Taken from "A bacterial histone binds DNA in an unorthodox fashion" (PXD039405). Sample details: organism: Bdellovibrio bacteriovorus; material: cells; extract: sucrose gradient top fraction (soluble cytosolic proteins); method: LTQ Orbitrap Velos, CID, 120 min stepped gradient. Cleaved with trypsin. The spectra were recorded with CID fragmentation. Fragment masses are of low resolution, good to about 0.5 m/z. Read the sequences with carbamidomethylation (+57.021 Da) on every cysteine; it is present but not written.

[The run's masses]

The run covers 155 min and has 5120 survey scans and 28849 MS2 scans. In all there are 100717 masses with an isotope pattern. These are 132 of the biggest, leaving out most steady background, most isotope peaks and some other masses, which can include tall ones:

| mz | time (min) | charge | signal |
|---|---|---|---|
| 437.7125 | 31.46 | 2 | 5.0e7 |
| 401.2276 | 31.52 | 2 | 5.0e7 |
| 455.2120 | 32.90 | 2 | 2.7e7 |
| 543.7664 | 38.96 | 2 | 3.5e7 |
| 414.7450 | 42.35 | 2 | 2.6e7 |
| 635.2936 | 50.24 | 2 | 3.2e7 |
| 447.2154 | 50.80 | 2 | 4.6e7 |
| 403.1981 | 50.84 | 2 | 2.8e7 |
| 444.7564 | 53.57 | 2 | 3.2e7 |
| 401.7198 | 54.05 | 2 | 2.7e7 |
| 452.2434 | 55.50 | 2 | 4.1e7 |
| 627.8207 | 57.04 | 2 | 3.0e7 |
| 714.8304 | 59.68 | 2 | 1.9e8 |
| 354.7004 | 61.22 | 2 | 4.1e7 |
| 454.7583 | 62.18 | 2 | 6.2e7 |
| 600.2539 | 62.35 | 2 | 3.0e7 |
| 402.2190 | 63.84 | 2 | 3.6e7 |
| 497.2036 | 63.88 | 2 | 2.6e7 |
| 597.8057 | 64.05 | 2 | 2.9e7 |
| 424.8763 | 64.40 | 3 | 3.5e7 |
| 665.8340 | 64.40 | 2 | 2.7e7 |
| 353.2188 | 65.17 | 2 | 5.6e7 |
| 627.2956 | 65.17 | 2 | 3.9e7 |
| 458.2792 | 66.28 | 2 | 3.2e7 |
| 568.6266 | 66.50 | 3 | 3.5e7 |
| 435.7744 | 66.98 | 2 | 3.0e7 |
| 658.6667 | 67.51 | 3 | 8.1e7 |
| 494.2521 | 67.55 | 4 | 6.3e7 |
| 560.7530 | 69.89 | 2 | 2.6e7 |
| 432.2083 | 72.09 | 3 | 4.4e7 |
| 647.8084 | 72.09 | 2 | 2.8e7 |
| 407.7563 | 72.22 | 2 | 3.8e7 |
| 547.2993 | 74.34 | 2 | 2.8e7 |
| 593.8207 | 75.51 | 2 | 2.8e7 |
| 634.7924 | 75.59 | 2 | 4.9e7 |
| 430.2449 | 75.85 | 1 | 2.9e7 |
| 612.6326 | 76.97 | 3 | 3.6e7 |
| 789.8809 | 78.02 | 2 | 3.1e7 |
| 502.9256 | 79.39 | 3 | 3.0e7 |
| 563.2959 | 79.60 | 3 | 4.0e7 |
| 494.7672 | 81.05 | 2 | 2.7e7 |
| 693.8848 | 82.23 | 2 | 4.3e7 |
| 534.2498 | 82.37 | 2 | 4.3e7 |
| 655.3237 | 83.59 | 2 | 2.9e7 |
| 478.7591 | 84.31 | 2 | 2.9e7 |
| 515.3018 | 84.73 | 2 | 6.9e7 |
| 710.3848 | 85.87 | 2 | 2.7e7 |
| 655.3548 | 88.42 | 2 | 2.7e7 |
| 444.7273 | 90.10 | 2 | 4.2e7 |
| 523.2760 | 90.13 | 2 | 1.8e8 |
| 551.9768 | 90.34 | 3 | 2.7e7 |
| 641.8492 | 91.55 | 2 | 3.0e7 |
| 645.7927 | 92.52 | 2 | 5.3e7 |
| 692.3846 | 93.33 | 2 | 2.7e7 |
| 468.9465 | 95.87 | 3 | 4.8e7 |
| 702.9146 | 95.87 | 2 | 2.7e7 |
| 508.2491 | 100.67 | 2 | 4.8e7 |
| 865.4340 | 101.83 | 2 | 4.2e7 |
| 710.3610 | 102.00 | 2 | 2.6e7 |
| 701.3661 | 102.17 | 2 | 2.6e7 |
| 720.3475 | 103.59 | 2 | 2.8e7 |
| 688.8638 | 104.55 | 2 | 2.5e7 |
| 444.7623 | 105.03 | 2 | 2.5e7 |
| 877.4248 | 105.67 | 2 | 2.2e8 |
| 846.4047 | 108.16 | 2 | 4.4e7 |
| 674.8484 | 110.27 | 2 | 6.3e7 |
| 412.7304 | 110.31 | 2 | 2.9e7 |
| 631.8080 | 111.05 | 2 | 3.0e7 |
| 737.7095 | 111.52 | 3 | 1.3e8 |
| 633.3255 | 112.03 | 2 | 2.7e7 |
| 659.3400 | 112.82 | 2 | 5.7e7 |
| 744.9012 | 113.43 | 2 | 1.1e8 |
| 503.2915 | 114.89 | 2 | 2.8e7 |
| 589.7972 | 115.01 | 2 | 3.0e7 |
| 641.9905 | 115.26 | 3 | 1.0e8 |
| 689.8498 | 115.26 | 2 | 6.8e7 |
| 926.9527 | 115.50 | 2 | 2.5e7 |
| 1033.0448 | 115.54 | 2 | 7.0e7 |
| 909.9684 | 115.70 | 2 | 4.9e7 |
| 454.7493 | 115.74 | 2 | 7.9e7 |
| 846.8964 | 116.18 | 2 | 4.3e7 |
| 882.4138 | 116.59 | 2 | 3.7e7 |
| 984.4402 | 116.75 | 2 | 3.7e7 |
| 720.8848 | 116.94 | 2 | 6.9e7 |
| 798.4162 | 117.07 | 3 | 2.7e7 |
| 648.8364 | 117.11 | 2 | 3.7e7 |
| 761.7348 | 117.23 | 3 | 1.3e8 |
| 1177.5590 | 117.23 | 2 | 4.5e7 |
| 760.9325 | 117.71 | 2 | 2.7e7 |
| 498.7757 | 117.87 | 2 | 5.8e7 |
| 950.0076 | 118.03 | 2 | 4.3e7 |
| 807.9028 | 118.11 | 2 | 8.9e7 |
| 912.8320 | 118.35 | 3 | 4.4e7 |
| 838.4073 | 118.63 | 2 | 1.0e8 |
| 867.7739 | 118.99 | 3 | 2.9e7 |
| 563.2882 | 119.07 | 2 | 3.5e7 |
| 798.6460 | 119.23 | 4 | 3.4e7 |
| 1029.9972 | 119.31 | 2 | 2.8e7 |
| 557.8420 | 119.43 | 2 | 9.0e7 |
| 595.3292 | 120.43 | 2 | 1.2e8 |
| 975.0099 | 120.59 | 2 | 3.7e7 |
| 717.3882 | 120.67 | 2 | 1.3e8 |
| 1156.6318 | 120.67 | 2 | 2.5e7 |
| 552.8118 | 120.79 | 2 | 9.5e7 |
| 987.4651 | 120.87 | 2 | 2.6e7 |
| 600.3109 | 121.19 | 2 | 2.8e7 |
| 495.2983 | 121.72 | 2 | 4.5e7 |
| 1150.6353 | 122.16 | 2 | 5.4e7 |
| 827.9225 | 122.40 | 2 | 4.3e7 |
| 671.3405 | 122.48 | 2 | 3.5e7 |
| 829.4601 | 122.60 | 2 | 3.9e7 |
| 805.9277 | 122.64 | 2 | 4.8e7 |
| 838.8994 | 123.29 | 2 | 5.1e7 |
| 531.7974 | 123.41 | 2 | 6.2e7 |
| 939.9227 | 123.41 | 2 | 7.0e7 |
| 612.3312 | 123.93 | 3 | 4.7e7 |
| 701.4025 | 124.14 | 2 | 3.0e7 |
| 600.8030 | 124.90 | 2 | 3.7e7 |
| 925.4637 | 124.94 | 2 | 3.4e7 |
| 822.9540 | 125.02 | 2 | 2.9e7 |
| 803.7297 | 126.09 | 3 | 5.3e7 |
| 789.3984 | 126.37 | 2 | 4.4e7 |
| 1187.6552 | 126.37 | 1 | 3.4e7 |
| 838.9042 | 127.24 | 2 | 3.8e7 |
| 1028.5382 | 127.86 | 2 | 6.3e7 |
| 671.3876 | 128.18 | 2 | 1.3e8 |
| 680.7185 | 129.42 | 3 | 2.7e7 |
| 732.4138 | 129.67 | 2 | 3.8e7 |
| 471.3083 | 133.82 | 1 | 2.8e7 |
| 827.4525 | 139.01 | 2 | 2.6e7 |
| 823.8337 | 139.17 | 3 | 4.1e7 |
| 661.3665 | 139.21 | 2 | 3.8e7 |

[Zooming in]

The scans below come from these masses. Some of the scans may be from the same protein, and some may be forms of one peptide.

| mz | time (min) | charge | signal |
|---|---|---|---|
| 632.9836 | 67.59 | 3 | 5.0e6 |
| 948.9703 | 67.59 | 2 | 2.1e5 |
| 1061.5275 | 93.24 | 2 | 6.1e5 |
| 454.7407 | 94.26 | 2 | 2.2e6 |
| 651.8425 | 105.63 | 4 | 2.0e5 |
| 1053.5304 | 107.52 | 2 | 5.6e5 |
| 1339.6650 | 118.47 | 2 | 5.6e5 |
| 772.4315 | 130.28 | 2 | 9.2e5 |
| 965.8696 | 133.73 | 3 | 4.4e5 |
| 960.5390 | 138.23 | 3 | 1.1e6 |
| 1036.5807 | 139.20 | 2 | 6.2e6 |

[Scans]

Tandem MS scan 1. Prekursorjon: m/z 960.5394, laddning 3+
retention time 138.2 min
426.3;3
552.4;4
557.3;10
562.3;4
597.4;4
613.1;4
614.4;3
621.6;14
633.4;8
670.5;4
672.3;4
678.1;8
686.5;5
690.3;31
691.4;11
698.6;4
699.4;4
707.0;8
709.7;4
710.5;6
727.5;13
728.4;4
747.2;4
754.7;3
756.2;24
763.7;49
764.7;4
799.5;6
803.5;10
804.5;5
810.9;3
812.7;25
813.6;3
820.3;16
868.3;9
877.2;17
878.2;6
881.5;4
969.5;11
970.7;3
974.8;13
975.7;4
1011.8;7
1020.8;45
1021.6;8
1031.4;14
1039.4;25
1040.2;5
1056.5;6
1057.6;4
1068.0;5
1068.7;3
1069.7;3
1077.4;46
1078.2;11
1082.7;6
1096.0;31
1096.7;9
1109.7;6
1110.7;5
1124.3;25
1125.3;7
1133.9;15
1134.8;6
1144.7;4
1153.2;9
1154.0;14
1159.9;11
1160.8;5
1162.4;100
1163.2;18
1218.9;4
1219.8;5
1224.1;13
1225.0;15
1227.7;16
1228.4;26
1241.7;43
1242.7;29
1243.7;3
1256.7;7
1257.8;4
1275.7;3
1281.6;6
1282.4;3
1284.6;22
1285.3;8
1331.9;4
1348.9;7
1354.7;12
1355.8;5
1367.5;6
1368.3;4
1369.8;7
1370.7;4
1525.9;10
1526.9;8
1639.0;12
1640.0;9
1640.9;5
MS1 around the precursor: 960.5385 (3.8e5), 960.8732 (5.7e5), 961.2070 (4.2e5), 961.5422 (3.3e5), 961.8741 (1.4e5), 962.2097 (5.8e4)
Fragment matches:
562.3 y5+
633.4 y6+ +A
690.3 y7+ +G
803.5 y8+ +L
1031.4 y10+ +VE
1144.7 y11+ +L
1241.7 y12+ +P
621.6 y12++
1354.7 y13+ +L
678.1 y13++
756.2 y14++ +R
812.7 y15++ +L
877.2 y16++ +E
1020.8 y19++ +ESA
1077.4 y20++ +L
1133.9 y21++ +I
1162.4 y22++ +G
1227.7 y23++ +M
1284.6 y24++ +L
426.3 b4+
557.3 b5+ +M
614.4 b6+ +G
727.5 b7+ +I
969.5 b9+ +LE
1056.5 b10+ +S
1256.7 b12+ +AE
1369.8 b13+ +L
1525.9 b14+ +R
763.7 b14++
1639.0 b15+ +L
820.3 b15++
974.8 b18++ +PLV
1039.4 b19++ +E
1096.0 b20++ +L
1124.3 b21++ +G
1159.9 b22++ +A
1224.1 b23++ +E
1331.9 b25++ +NT
672.3 y7-H2O+
1153.2 y22-H2O++
597.4 b6-NH3+
710.5 b7-NH3+
1109.7 b11-H2O+
868.3 y16-H2O++ or b16++
691.4 y7+ isotope
728.4 b7+ isotope
804.5 y8+ isotope
970.7 b9+ isotope
1057.6 b10+ isotope
1242.7 y12+ isotope
1257.8 b12+ isotope
1355.8 y13+ isotope
1370.7 b13+ isotope
1526.9 b14+ isotope
1640.0 b15+ isotope
Peptide: ALQLMGILESAELRLPLVELGAENTAK, probability 0.99

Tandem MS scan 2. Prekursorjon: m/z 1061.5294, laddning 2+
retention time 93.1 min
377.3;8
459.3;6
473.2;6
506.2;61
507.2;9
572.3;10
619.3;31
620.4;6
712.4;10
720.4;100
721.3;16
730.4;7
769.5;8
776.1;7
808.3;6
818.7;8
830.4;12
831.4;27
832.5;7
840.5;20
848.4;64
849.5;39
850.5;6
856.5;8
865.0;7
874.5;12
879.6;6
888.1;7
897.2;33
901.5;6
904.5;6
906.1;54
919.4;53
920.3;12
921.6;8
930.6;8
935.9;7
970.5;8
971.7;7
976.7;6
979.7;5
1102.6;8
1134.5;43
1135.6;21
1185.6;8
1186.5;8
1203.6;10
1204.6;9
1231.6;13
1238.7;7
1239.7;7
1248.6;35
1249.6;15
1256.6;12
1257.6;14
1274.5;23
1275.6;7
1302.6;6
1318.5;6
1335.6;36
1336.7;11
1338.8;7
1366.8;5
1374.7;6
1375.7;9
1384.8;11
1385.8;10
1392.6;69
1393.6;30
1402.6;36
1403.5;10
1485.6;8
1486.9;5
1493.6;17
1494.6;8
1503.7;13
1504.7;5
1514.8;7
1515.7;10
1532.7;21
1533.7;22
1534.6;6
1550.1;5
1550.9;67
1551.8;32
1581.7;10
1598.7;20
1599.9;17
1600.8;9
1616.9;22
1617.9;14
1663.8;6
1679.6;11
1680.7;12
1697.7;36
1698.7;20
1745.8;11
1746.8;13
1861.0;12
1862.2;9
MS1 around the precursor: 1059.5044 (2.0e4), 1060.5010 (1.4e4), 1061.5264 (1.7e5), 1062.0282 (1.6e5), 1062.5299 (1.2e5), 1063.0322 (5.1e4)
Fragment matches:
377.3 y3+ +DSR
506.2 y4+ +E
619.3 y5+ +I
720.4 y6+ +T
848.4 y7+ +Q
919.4 y8+ +A
1134.5 y10+ +NT
1248.6 y11+ +N
1335.6 y12+ +S
1392.6 y13+ +G
1493.6 y14+ +T
1550.9 y15+ +G
776.1 y15++
1697.7 y16+ +M(+15.99)
906.1 y17++ +I
572.3 b5+
730.4 b7+ +GT
874.5 b9+ +GS
1102.6 b11+ +NN
1203.6 b12+ +T
1274.5 b13+ +A
1402.6 b14+ +Q
1503.7 b15+ +T
1616.9 b16+ +I
1745.8 b17+ +E
1861.0 b18+ +D
830.4 y7-H2O+
831.4 y7-NH3+
901.5 y8-H2O+
1231.6 y11-NH3+
1318.5 y12-NH3+
1375.7 y13-NH3+
1532.7 y15-H2O+
1533.7 y15-NH3+
1679.6 y16-H2O+
840.5 y16-H2O++
712.4 b7-H2O+
769.5 b8-H2O+
856.5 b9-H2O+
970.5 b10-H2O+
1185.6 b12-H2O+
1256.6 b13-H2O+
1257.6 b13-NH3+
1384.8 b14-H2O+
1485.6 b15-H2O+
507.2 y4+ isotope
620.4 y5+ isotope
721.3 y6+ isotope
832.5 y7-NH3+ isotope
849.5 y7+ isotope
920.3 y8+ isotope
1135.6 y10+ isotope
1204.6 b12+ isotope
1249.6 y11+ isotope
1275.6 b13+ isotope
1336.7 y12+ isotope
1385.8 b14-H2O+ isotope
1393.6 y13+ isotope
1403.5 b14+ isotope
1494.6 y14+ isotope
1504.7 b15+ isotope
1534.6 y15-NH3+ isotope
1551.8 y15+ isotope
1617.9 b16+ isotope
1698.7 y16+ isotope
1746.8 b17+ isotope
1862.2 b18+ isotope
Peptide: VVLIM(+15.99)GTGSNNTAQTIEDSR, probability 0.99

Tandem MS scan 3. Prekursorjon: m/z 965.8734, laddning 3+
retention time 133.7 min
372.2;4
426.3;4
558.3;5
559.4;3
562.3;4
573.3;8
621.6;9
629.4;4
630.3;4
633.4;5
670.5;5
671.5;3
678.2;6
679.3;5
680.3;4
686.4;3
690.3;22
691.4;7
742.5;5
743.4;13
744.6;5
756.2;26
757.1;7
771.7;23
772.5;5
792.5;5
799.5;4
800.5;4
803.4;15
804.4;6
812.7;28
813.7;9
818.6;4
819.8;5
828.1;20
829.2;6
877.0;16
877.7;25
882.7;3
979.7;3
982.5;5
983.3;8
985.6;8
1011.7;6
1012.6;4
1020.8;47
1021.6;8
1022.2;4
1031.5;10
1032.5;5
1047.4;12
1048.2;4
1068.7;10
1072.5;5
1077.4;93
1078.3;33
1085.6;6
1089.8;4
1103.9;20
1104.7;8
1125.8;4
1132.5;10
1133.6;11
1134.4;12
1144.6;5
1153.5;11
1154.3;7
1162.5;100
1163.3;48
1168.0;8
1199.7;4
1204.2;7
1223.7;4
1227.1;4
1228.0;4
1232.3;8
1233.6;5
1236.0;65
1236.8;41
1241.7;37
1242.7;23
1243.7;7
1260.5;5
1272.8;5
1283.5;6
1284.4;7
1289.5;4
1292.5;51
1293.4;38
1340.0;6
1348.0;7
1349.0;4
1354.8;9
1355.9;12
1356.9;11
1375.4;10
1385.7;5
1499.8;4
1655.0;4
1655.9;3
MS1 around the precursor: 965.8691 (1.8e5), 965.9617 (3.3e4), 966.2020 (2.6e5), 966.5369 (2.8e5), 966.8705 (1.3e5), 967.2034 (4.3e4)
Compared with scan 1, the neutral mass is about 16.00 Da heavier. Shared peaks include that scan's y12++, y13+, y13++, y15++, y19++, y20++, y21++ and y22++. Moved by the same mass: that scan's b5+ to 573.3, b6+ to 630.3, b7+ to 743.4, b9+ to 985.6, b10+ to 1072.5.
Fragment matches:
562.3 y5+
633.4 y6+ +A
690.3 y7+ +G
803.4 y8+ +L
1031.5 y10+ +VE
1144.6 y11+ +L
1241.7 y12+ +P
621.6 y12++
1354.8 y13+ +L
678.2 y13++
812.7 y15++ +LR
1020.8 y19++
1077.4 y20++ +L
1133.6 y21++ +I
1162.5 y22++ +G
1236.0 y23++ +M(+15.99)
1292.5 y24++ +L
426.3 b4+
573.3 b5+ +M(+15.99)
630.3 b6+ +G
743.4 b7+ +I
985.6 b9+ +LE
1072.5 b10+ +S
1272.8 b12+ +AE
1385.7 b13+ +L
771.7 b14++ +R
1655.0 b15+ +L
828.1 b15++
982.5 b18++ +PLV
1047.4 b19++ +E
1103.9 b20++ +L
1132.5 b21++ +G
1168.0 b22++ +A
1232.3 b23++ +E
1340.0 b25++ +NT
1375.4 b26++ +A
756.2 y14++ or y21+++
877.0 y16++ or b16++
1153.5 y22-H2O++ or y22-NH3++
691.4 y7+ isotope
744.6 b7+ isotope
804.4 y8+ isotope
1032.5 y10+ isotope
1242.7 y12+ isotope
1655.9 b15+ isotope
Peptide: ALQLM(+15.99)GILESAELRLPLVELGAENTAK, probability 0.99

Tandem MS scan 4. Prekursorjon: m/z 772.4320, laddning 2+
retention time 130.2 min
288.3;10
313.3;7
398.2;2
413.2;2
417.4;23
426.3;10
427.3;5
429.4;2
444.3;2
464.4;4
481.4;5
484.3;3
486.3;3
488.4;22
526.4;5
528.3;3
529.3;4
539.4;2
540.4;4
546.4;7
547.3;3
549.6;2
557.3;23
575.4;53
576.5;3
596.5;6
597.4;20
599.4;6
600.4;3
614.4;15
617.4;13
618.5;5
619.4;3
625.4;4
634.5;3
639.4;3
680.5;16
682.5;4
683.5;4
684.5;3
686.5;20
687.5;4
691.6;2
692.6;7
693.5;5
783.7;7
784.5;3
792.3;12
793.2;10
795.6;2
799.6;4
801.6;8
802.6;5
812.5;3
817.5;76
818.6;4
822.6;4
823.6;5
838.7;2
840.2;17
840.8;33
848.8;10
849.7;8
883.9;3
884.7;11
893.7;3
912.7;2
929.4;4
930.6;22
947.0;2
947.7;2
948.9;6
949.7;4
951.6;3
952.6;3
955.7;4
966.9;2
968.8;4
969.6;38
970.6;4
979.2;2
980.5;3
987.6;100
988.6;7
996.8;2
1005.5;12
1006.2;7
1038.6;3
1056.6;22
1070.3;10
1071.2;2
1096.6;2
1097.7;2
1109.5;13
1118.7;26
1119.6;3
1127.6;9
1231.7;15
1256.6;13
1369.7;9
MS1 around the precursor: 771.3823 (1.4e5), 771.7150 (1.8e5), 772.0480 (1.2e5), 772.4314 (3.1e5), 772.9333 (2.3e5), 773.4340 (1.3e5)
Against scan 1, this peptide measures about 1335.75 Da lighter. The peaks in common include that scan's b4+, b5+, b6+, b9+, b10+, b12+ and b13+.
Fragment matches:
288.3 y2+ +LR
417.4 y3+ +E
488.4 y4+ +A
575.4 y5+ +S
817.5 y7+ +LE
930.6 y8+ +I
987.6 y9+ +G
1118.7 y10+ +M
1231.7 y11+ +L
680.5 y12++ +Q
313.3 b3+ +ALQ
426.3 b4+ +L
557.3 b5+ +M
614.4 b6+ +G
969.6 b9+ +ILE
1056.6 b10+ +S
1127.6 b11+ +A
1256.6 b12+ +E
1369.7 b13+ +L
686.5 y6-H2O+
539.4 b5-H2O+
540.4 b5-NH3+
597.4 b6-NH3+
822.6 b8-H2O+
823.6 b8-NH3+
951.6 b9-H2O+
952.6 b9-NH3+
1038.6 b10-H2O+
398.2 a4+
529.3 a5+
812.5 a8+
576.5 y5+ isotope
818.6 y7+ isotope
988.6 y9+ isotope
1119.6 y10+ isotope
Peptide: ALQLMGILESAELR, probability 0.99

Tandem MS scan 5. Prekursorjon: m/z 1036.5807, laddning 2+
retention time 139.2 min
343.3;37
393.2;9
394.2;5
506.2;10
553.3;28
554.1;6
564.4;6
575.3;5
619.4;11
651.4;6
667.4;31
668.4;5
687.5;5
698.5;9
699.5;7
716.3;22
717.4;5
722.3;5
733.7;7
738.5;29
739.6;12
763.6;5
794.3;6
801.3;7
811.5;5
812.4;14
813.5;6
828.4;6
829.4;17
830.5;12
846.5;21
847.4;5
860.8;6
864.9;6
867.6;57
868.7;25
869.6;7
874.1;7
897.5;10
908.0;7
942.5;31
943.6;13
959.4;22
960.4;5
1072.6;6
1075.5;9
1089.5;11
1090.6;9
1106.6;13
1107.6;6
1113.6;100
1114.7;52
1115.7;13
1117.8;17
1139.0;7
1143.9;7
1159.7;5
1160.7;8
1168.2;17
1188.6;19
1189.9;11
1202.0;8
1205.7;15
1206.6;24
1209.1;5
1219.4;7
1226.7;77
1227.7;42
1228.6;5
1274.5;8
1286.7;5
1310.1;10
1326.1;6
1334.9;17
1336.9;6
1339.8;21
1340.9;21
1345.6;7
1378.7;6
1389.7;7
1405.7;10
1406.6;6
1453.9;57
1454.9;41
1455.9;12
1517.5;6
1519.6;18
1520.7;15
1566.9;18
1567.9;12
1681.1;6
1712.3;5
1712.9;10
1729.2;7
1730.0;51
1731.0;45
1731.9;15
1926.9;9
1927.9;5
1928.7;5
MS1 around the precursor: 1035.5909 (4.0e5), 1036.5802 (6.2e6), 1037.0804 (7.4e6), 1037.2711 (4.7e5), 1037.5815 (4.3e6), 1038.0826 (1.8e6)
Fragment matches:
343.3 y3+ +PVK
553.3 y5+ +PI
667.4 y6+ +N
738.5 y7+ +A
867.6 y8+ +E
1113.6 y10+ +FV
1226.7 y11+ +L
1339.8 y12+ +L
1453.9 y13+ +N
1566.9 y14+ +I
393.2 b3+ +YND
506.2 b4+ +L
619.4 b5+ +I
846.5 b7+ +NL
959.4 b8+ +L
1106.6 b9+ +F
1205.7 b10+ +V
1405.7 b12+ +EA
1730.0 b15+ +NPI
716.3 b6-NH3+
828.4 b7-H2O+
829.4 b7-NH3+
942.5 b8-NH3+
1089.5 b9-NH3+
1188.6 b10-NH3+
1712.9 b15-NH3+
668.4 y6+ isotope
717.4 b6-NH3+ isotope
739.6 y7+ isotope
847.4 b7+ isotope
868.7 y8+ isotope
943.6 b8-NH3+ isotope
960.4 b8+ isotope
1090.6 b9-NH3+ isotope
1107.6 b9+ isotope
1114.7 y10+ isotope
1227.7 y11+ isotope
1340.9 y12+ isotope
1406.6 b12+ isotope
1454.9 y13+ isotope
1567.9 y14+ isotope
1731.0 b15+ isotope
Peptide: YNDLINLLFVEANPIPVK, probability 0.99

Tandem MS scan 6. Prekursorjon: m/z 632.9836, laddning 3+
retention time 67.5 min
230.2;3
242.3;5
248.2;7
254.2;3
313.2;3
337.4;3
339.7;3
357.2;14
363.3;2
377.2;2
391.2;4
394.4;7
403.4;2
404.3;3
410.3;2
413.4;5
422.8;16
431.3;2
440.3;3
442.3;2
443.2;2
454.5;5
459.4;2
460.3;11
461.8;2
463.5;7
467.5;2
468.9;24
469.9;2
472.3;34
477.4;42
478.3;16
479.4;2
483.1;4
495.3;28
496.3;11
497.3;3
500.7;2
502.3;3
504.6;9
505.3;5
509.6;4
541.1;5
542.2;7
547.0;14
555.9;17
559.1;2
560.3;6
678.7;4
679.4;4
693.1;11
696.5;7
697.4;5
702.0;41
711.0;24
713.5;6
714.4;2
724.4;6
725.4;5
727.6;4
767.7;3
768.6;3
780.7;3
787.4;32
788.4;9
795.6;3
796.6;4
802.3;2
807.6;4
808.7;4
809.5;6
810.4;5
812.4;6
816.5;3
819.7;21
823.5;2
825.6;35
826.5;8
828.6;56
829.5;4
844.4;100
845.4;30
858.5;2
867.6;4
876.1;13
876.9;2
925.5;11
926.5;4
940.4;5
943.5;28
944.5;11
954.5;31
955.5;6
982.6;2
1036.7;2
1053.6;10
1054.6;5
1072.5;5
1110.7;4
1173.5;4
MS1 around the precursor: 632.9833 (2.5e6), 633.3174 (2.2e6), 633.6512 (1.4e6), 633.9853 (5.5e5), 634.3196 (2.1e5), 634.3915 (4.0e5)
Fragment matches:
363.3 y3+ +DTK
787.4 y7+
844.4 y8+ +G
422.8 y8++
943.5 y9+ +V
472.3 y9++
1072.5 y10+ +E
1173.5 y11+ +T
702.0 y13++ +TQ
828.6 y16++ +PGV
242.3 b2+ +KL
495.3 b5+ +PGV
724.4 b7+ +TQ
954.5 b9+ +TE
1053.6 b10+ +V
1110.7 b11+ +G
555.9 b11++
711.0 b13++ +YM(+15.99)
468.9 b9-H2O++
547.0 b11-H2O++
477.4 y5+ or b5-H2O+
825.6 b16++ or b8+
876.1 b17++ or y17-H2O++
496.3 b5+ isotope
788.4 y7+ isotope
845.4 y8+ isotope
944.5 y9+ isotope
955.5 b9+ isotope
1054.6 b10+ isotope
Peptide: KLPGVTQTEVGYM(+15.99)GGDTK, probability 0.99

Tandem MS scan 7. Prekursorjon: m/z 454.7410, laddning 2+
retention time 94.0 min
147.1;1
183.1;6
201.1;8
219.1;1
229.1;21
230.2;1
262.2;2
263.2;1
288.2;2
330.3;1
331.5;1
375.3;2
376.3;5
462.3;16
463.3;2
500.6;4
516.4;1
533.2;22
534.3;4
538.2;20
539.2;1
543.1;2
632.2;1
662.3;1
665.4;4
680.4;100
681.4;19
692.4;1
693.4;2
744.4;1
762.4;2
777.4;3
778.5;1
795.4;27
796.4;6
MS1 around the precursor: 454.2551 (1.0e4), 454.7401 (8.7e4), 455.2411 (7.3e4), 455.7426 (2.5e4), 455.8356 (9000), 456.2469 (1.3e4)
Fragment matches:
262.2 y2+ +DK
375.3 y3+ +L
462.3 y4+ +S
533.2 y5+ +A
680.4 y6+ +F
795.4 y7+ +D
229.1 b2+ +ID
376.3 b3+ +F
534.3 b5+ +AS
762.4 b7+ +LD
777.4 y7-H2O+
201.1 a2+
463.3 y4+ isotope
681.4 y6+ isotope
796.4 y7+ isotope
Peptide: IDFASLDK, probability 0.99

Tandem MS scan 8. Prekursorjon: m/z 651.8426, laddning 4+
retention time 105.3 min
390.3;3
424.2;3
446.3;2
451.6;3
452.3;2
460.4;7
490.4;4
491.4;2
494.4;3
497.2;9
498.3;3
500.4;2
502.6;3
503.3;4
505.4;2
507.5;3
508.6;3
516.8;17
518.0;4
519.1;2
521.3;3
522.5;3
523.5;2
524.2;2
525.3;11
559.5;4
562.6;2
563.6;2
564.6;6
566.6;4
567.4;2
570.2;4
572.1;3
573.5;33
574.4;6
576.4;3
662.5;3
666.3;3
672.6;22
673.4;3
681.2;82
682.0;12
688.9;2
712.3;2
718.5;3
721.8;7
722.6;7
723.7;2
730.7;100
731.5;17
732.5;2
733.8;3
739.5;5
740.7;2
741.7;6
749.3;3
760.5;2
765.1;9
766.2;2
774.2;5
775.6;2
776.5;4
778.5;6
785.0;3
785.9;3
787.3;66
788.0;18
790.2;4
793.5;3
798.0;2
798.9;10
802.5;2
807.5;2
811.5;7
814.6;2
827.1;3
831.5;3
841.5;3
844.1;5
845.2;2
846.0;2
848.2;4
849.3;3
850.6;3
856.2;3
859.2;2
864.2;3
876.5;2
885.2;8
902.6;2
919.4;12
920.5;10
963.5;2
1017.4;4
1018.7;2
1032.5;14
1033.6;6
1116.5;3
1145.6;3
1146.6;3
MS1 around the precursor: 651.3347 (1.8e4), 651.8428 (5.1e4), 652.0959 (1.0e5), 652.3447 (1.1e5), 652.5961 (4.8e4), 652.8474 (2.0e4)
Fragment matches:
497.2 y4+
681.2 y11++
730.7 y12++ +V
787.3 y13++ +L
525.3 y13+++
919.4 b9+
1032.5 b10+ +I
516.8 b10++
573.5 b11++ +L
672.6 b13++ +VV
498.3 y4+ isotope
1033.6 b10+ isotope
Peptide: KAEEM(+15.99)GADAILVVVPYYNKPPQR, probability 0.99

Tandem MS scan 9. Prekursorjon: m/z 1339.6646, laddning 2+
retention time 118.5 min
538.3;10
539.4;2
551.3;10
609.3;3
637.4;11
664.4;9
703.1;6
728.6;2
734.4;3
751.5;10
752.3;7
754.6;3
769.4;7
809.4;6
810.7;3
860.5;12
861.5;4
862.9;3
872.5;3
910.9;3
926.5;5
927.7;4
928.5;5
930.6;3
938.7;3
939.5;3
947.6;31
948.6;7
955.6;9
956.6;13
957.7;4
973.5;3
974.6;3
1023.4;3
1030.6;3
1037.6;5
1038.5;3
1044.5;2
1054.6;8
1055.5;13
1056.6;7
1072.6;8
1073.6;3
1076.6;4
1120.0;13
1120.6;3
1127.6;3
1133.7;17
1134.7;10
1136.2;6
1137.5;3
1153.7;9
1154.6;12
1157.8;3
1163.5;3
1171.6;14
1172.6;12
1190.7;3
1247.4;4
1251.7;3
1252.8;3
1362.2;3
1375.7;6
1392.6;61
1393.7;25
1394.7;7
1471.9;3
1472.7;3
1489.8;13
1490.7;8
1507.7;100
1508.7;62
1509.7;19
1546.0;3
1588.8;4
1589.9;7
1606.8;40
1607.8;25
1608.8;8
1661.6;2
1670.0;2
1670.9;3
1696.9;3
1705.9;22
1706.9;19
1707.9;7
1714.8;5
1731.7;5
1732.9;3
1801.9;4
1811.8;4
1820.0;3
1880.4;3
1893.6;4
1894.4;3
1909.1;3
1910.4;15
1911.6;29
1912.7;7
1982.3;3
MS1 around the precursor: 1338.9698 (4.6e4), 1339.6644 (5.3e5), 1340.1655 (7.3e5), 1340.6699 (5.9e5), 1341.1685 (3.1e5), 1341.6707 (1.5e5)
Fragment matches:
551.3 y5+
664.4 y6+ +L
860.5 y8+ +PV
947.6 y9+ +S
1076.6 y10+ +E
1133.7 y11+ +G
1392.6 y14+ +GTT
1507.7 y15+ +N(+0.98)
1606.8 y16+ +V
1705.9 y17+ +V
1120.0 y23++
769.4 b8+
973.5 b10+ +GF
1072.6 b11+ +V
1171.6 b12+ +V
1731.7 b18+
1375.7 y14-NH3+
1588.8 y16-H2O+
1589.9 y16-NH3+
538.3 b6-NH3+
637.4 b7-NH3+
751.5 b8-H2O+
809.4 b9-NH3+
956.6 b10-NH3+
1054.6 b11-H2O+
1055.5 b11-NH3+
1153.7 b12-H2O+
1154.6 b12-NH3+
1714.8 b18-NH3+
1801.9 b19-NH3+
1044.5 a11+
955.6 y19++ or b10-H2O+
539.4 b6-NH3+ isotope
861.5 y8+ isotope
948.6 y9+ isotope
957.7 b10-NH3+ isotope
1056.6 b11-NH3+ isotope
1073.6 b11+ isotope
1134.7 y11+ isotope
1172.6 b12+ isotope
1393.7 y14+ isotope
1508.7 y15+ isotope
1607.8 y16+ isotope
1706.9 y17+ isotope
1732.9 b18+ isotope
Peptide: QQLAGGVDGFVVN(+0.98)GTTGESPVLTSSEK, probability 0.90

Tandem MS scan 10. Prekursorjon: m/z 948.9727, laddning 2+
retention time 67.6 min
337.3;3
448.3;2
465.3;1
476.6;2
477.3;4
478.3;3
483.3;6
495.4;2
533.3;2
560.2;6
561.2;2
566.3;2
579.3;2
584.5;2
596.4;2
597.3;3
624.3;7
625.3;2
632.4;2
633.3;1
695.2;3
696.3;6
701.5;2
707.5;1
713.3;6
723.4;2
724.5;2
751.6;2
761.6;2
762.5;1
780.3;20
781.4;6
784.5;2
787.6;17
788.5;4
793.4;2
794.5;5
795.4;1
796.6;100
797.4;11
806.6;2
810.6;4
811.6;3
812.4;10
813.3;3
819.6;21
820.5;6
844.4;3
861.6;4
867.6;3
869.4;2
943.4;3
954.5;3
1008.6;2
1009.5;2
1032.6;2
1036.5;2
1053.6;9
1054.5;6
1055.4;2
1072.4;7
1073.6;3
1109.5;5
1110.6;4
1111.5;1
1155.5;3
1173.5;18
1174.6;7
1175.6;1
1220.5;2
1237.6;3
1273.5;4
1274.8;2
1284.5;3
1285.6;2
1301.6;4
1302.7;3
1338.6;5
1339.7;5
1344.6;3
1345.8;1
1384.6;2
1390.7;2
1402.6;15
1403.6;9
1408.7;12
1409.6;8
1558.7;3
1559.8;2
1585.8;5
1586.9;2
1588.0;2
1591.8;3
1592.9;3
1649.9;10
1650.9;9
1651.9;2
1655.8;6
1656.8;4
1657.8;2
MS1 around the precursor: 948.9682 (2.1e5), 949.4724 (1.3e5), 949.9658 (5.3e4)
The same neutral mass as scan 6, at another charge and at about the same time. Shared peaks include scan 6's b5+, b9+, b10+, y8+, y9+, y10+ and y11+.
Fragment matches:
624.3 y6+
844.4 y8+ +GY
943.4 y9+ +V
1072.4 y10+ +E
1173.5 y11+ +T
1301.6 y12+ +Q
1402.6 y13+ +T
1558.7 y15+ +GV
780.3 y15++
1655.8 y16+ +P
495.4 b5+
596.4 b6+ +T
954.5 b9+ +QTE
1053.6 b10+ +V
1273.5 b12+ +GY
1649.9 b16+
1155.5 y11-H2O+
1284.5 y12-NH3+
819.6 y16-H2O++
1036.5 b10-NH3+
625.3 y6+ isotope
1073.6 y10+ isotope
1174.6 y11+ isotope
1285.6 y12-NH3+ isotope
1302.7 y12+ isotope
1403.6 y13+ isotope
1559.8 y15+ isotope
1650.9 b16+ isotope
1656.8 y16+ isotope
Peptide: KLPGVTQTEVGYM(+15.99)GGDTK, probability 0.99

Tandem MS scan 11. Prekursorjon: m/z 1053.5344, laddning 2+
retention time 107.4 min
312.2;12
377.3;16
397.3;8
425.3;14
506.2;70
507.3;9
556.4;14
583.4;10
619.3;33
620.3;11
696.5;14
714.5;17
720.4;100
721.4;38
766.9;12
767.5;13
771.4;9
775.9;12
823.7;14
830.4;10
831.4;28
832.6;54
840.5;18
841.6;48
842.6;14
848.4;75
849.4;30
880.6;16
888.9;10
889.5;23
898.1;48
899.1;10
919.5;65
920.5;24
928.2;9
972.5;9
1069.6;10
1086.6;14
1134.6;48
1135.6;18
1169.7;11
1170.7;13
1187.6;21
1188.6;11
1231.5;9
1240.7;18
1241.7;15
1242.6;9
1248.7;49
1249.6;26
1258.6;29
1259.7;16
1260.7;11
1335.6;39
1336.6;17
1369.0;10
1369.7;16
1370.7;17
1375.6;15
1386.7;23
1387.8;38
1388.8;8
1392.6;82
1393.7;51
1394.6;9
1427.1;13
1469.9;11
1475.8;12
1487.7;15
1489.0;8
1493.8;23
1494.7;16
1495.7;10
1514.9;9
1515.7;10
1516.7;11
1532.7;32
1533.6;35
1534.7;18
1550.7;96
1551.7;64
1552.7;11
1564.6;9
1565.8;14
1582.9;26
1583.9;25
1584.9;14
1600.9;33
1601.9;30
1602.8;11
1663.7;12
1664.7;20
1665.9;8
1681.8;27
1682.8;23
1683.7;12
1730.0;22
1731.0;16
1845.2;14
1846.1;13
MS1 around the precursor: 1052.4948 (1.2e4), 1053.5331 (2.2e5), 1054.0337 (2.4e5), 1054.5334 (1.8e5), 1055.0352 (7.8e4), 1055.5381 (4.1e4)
Compared with scan 2, this peptide measures about 15.99 Da lighter. Shared peaks include scan 2's y8+, y10+, y11+, y12+, y13+, y14+, y15+ and y15++. Shifted by that mass: scan 2's b5+ to 556.4, b7+ to 714.5, b11+ to 1086.6, b12+ to 1187.6, b13+ to 1258.6.
Fragment matches:
377.3 y3+ +DSR
506.2 y4+ +E
619.3 y5+ +I
720.4 y6+ +T
848.4 y7+ +Q
919.5 y8+ +A
1134.6 y10+ +NT
1248.7 y11+ +N
1335.6 y12+ +S
1392.6 y13+ +G
1493.8 y14+ +T
1550.7 y15+ +G
775.9 y15++
1681.8 y16+ +M
841.6 y16++
898.1 y17++ +I
312.2 b3+ +VVL
425.3 b4+ +I
556.4 b5+ +M
714.5 b7+ +GT
771.4 b8+ +G
972.5 b10+ +SN
1086.6 b11+ +N
1187.6 b12+ +T
1258.6 b13+ +A
1386.7 b14+ +Q
1487.7 b15+ +T
1600.9 b16+ +I
1730.0 b17+ +E
831.4 y7-NH3+
1231.5 y11-NH3+
1375.6 y13-NH3+
1664.7 y16-NH3+
696.5 b7-H2O+
840.5 b9-H2O+
1069.6 b11-NH3+
1169.7 b12-H2O+
1170.7 b12-NH3+
1240.7 b13-H2O+
1369.7 b14-NH3+
1582.9 b16-H2O+
397.3 a4+
507.3 y4+ isotope
620.3 y5+ isotope
721.4 y6+ isotope
849.4 y7+ isotope
920.5 y8+ isotope
1135.6 y10+ isotope
1188.6 b12+ isotope
1241.7 b13-H2O+ isotope
1249.6 y11+ isotope
1259.7 b13+ isotope
1336.6 y12+ isotope
1393.7 y13+ isotope
1494.7 y14+ isotope
1551.7 y15+ isotope
1601.9 b16+ isotope
1665.9 y16-NH3+ isotope
1682.8 y16+ isotope
1731.0 b17+ isotope
Peptide: VVLIMGTGSNNTAQTIEDSR, probability 0.99

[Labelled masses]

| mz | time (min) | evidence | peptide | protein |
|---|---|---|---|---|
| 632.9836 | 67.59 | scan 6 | KLPGVTQTEVGYM(+15.99)GGDTK | msrA |
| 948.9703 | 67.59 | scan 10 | KLPGVTQTEVGYM(+15.99)GGDTK | msrA |
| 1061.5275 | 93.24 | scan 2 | VVLIM(+15.99)GTGSNNTAQTIEDSR | dapA |
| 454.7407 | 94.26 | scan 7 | IDFASLDK | dapA |
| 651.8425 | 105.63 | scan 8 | KAEEM(+15.99)GADAILVVVPYYNKPPQR | dapA |
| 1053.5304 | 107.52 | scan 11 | VVLIMGTGSNNTAQTIEDSR | dapA |
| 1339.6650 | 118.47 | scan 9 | QQLAGGVDGFVVN(+0.98)GTTGESPVLTSSEK | dapA |
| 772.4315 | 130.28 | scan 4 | ALQLMGILESAELR | dapA |
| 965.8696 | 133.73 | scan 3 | ALQLM(+15.99)GILESAELRLPLVELGAENTAK | dapA |
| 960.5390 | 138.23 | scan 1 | ALQLMGILESAELRLPLVELGAENTAK | dapA |
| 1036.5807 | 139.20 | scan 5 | YNDLINLLFVEANPIPVK | dapA |

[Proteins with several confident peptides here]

- Scans 1, 2, 3, 4, 5, 7, 8, 9 and 11: 7 peptides of 4-hydroxy-tetrahydrodipicolinate synthase (dapA, Q6MRM9). These scans cover residues 20-27, 31-57, 72-114, 237-254 and 256-282 of its 293 residues.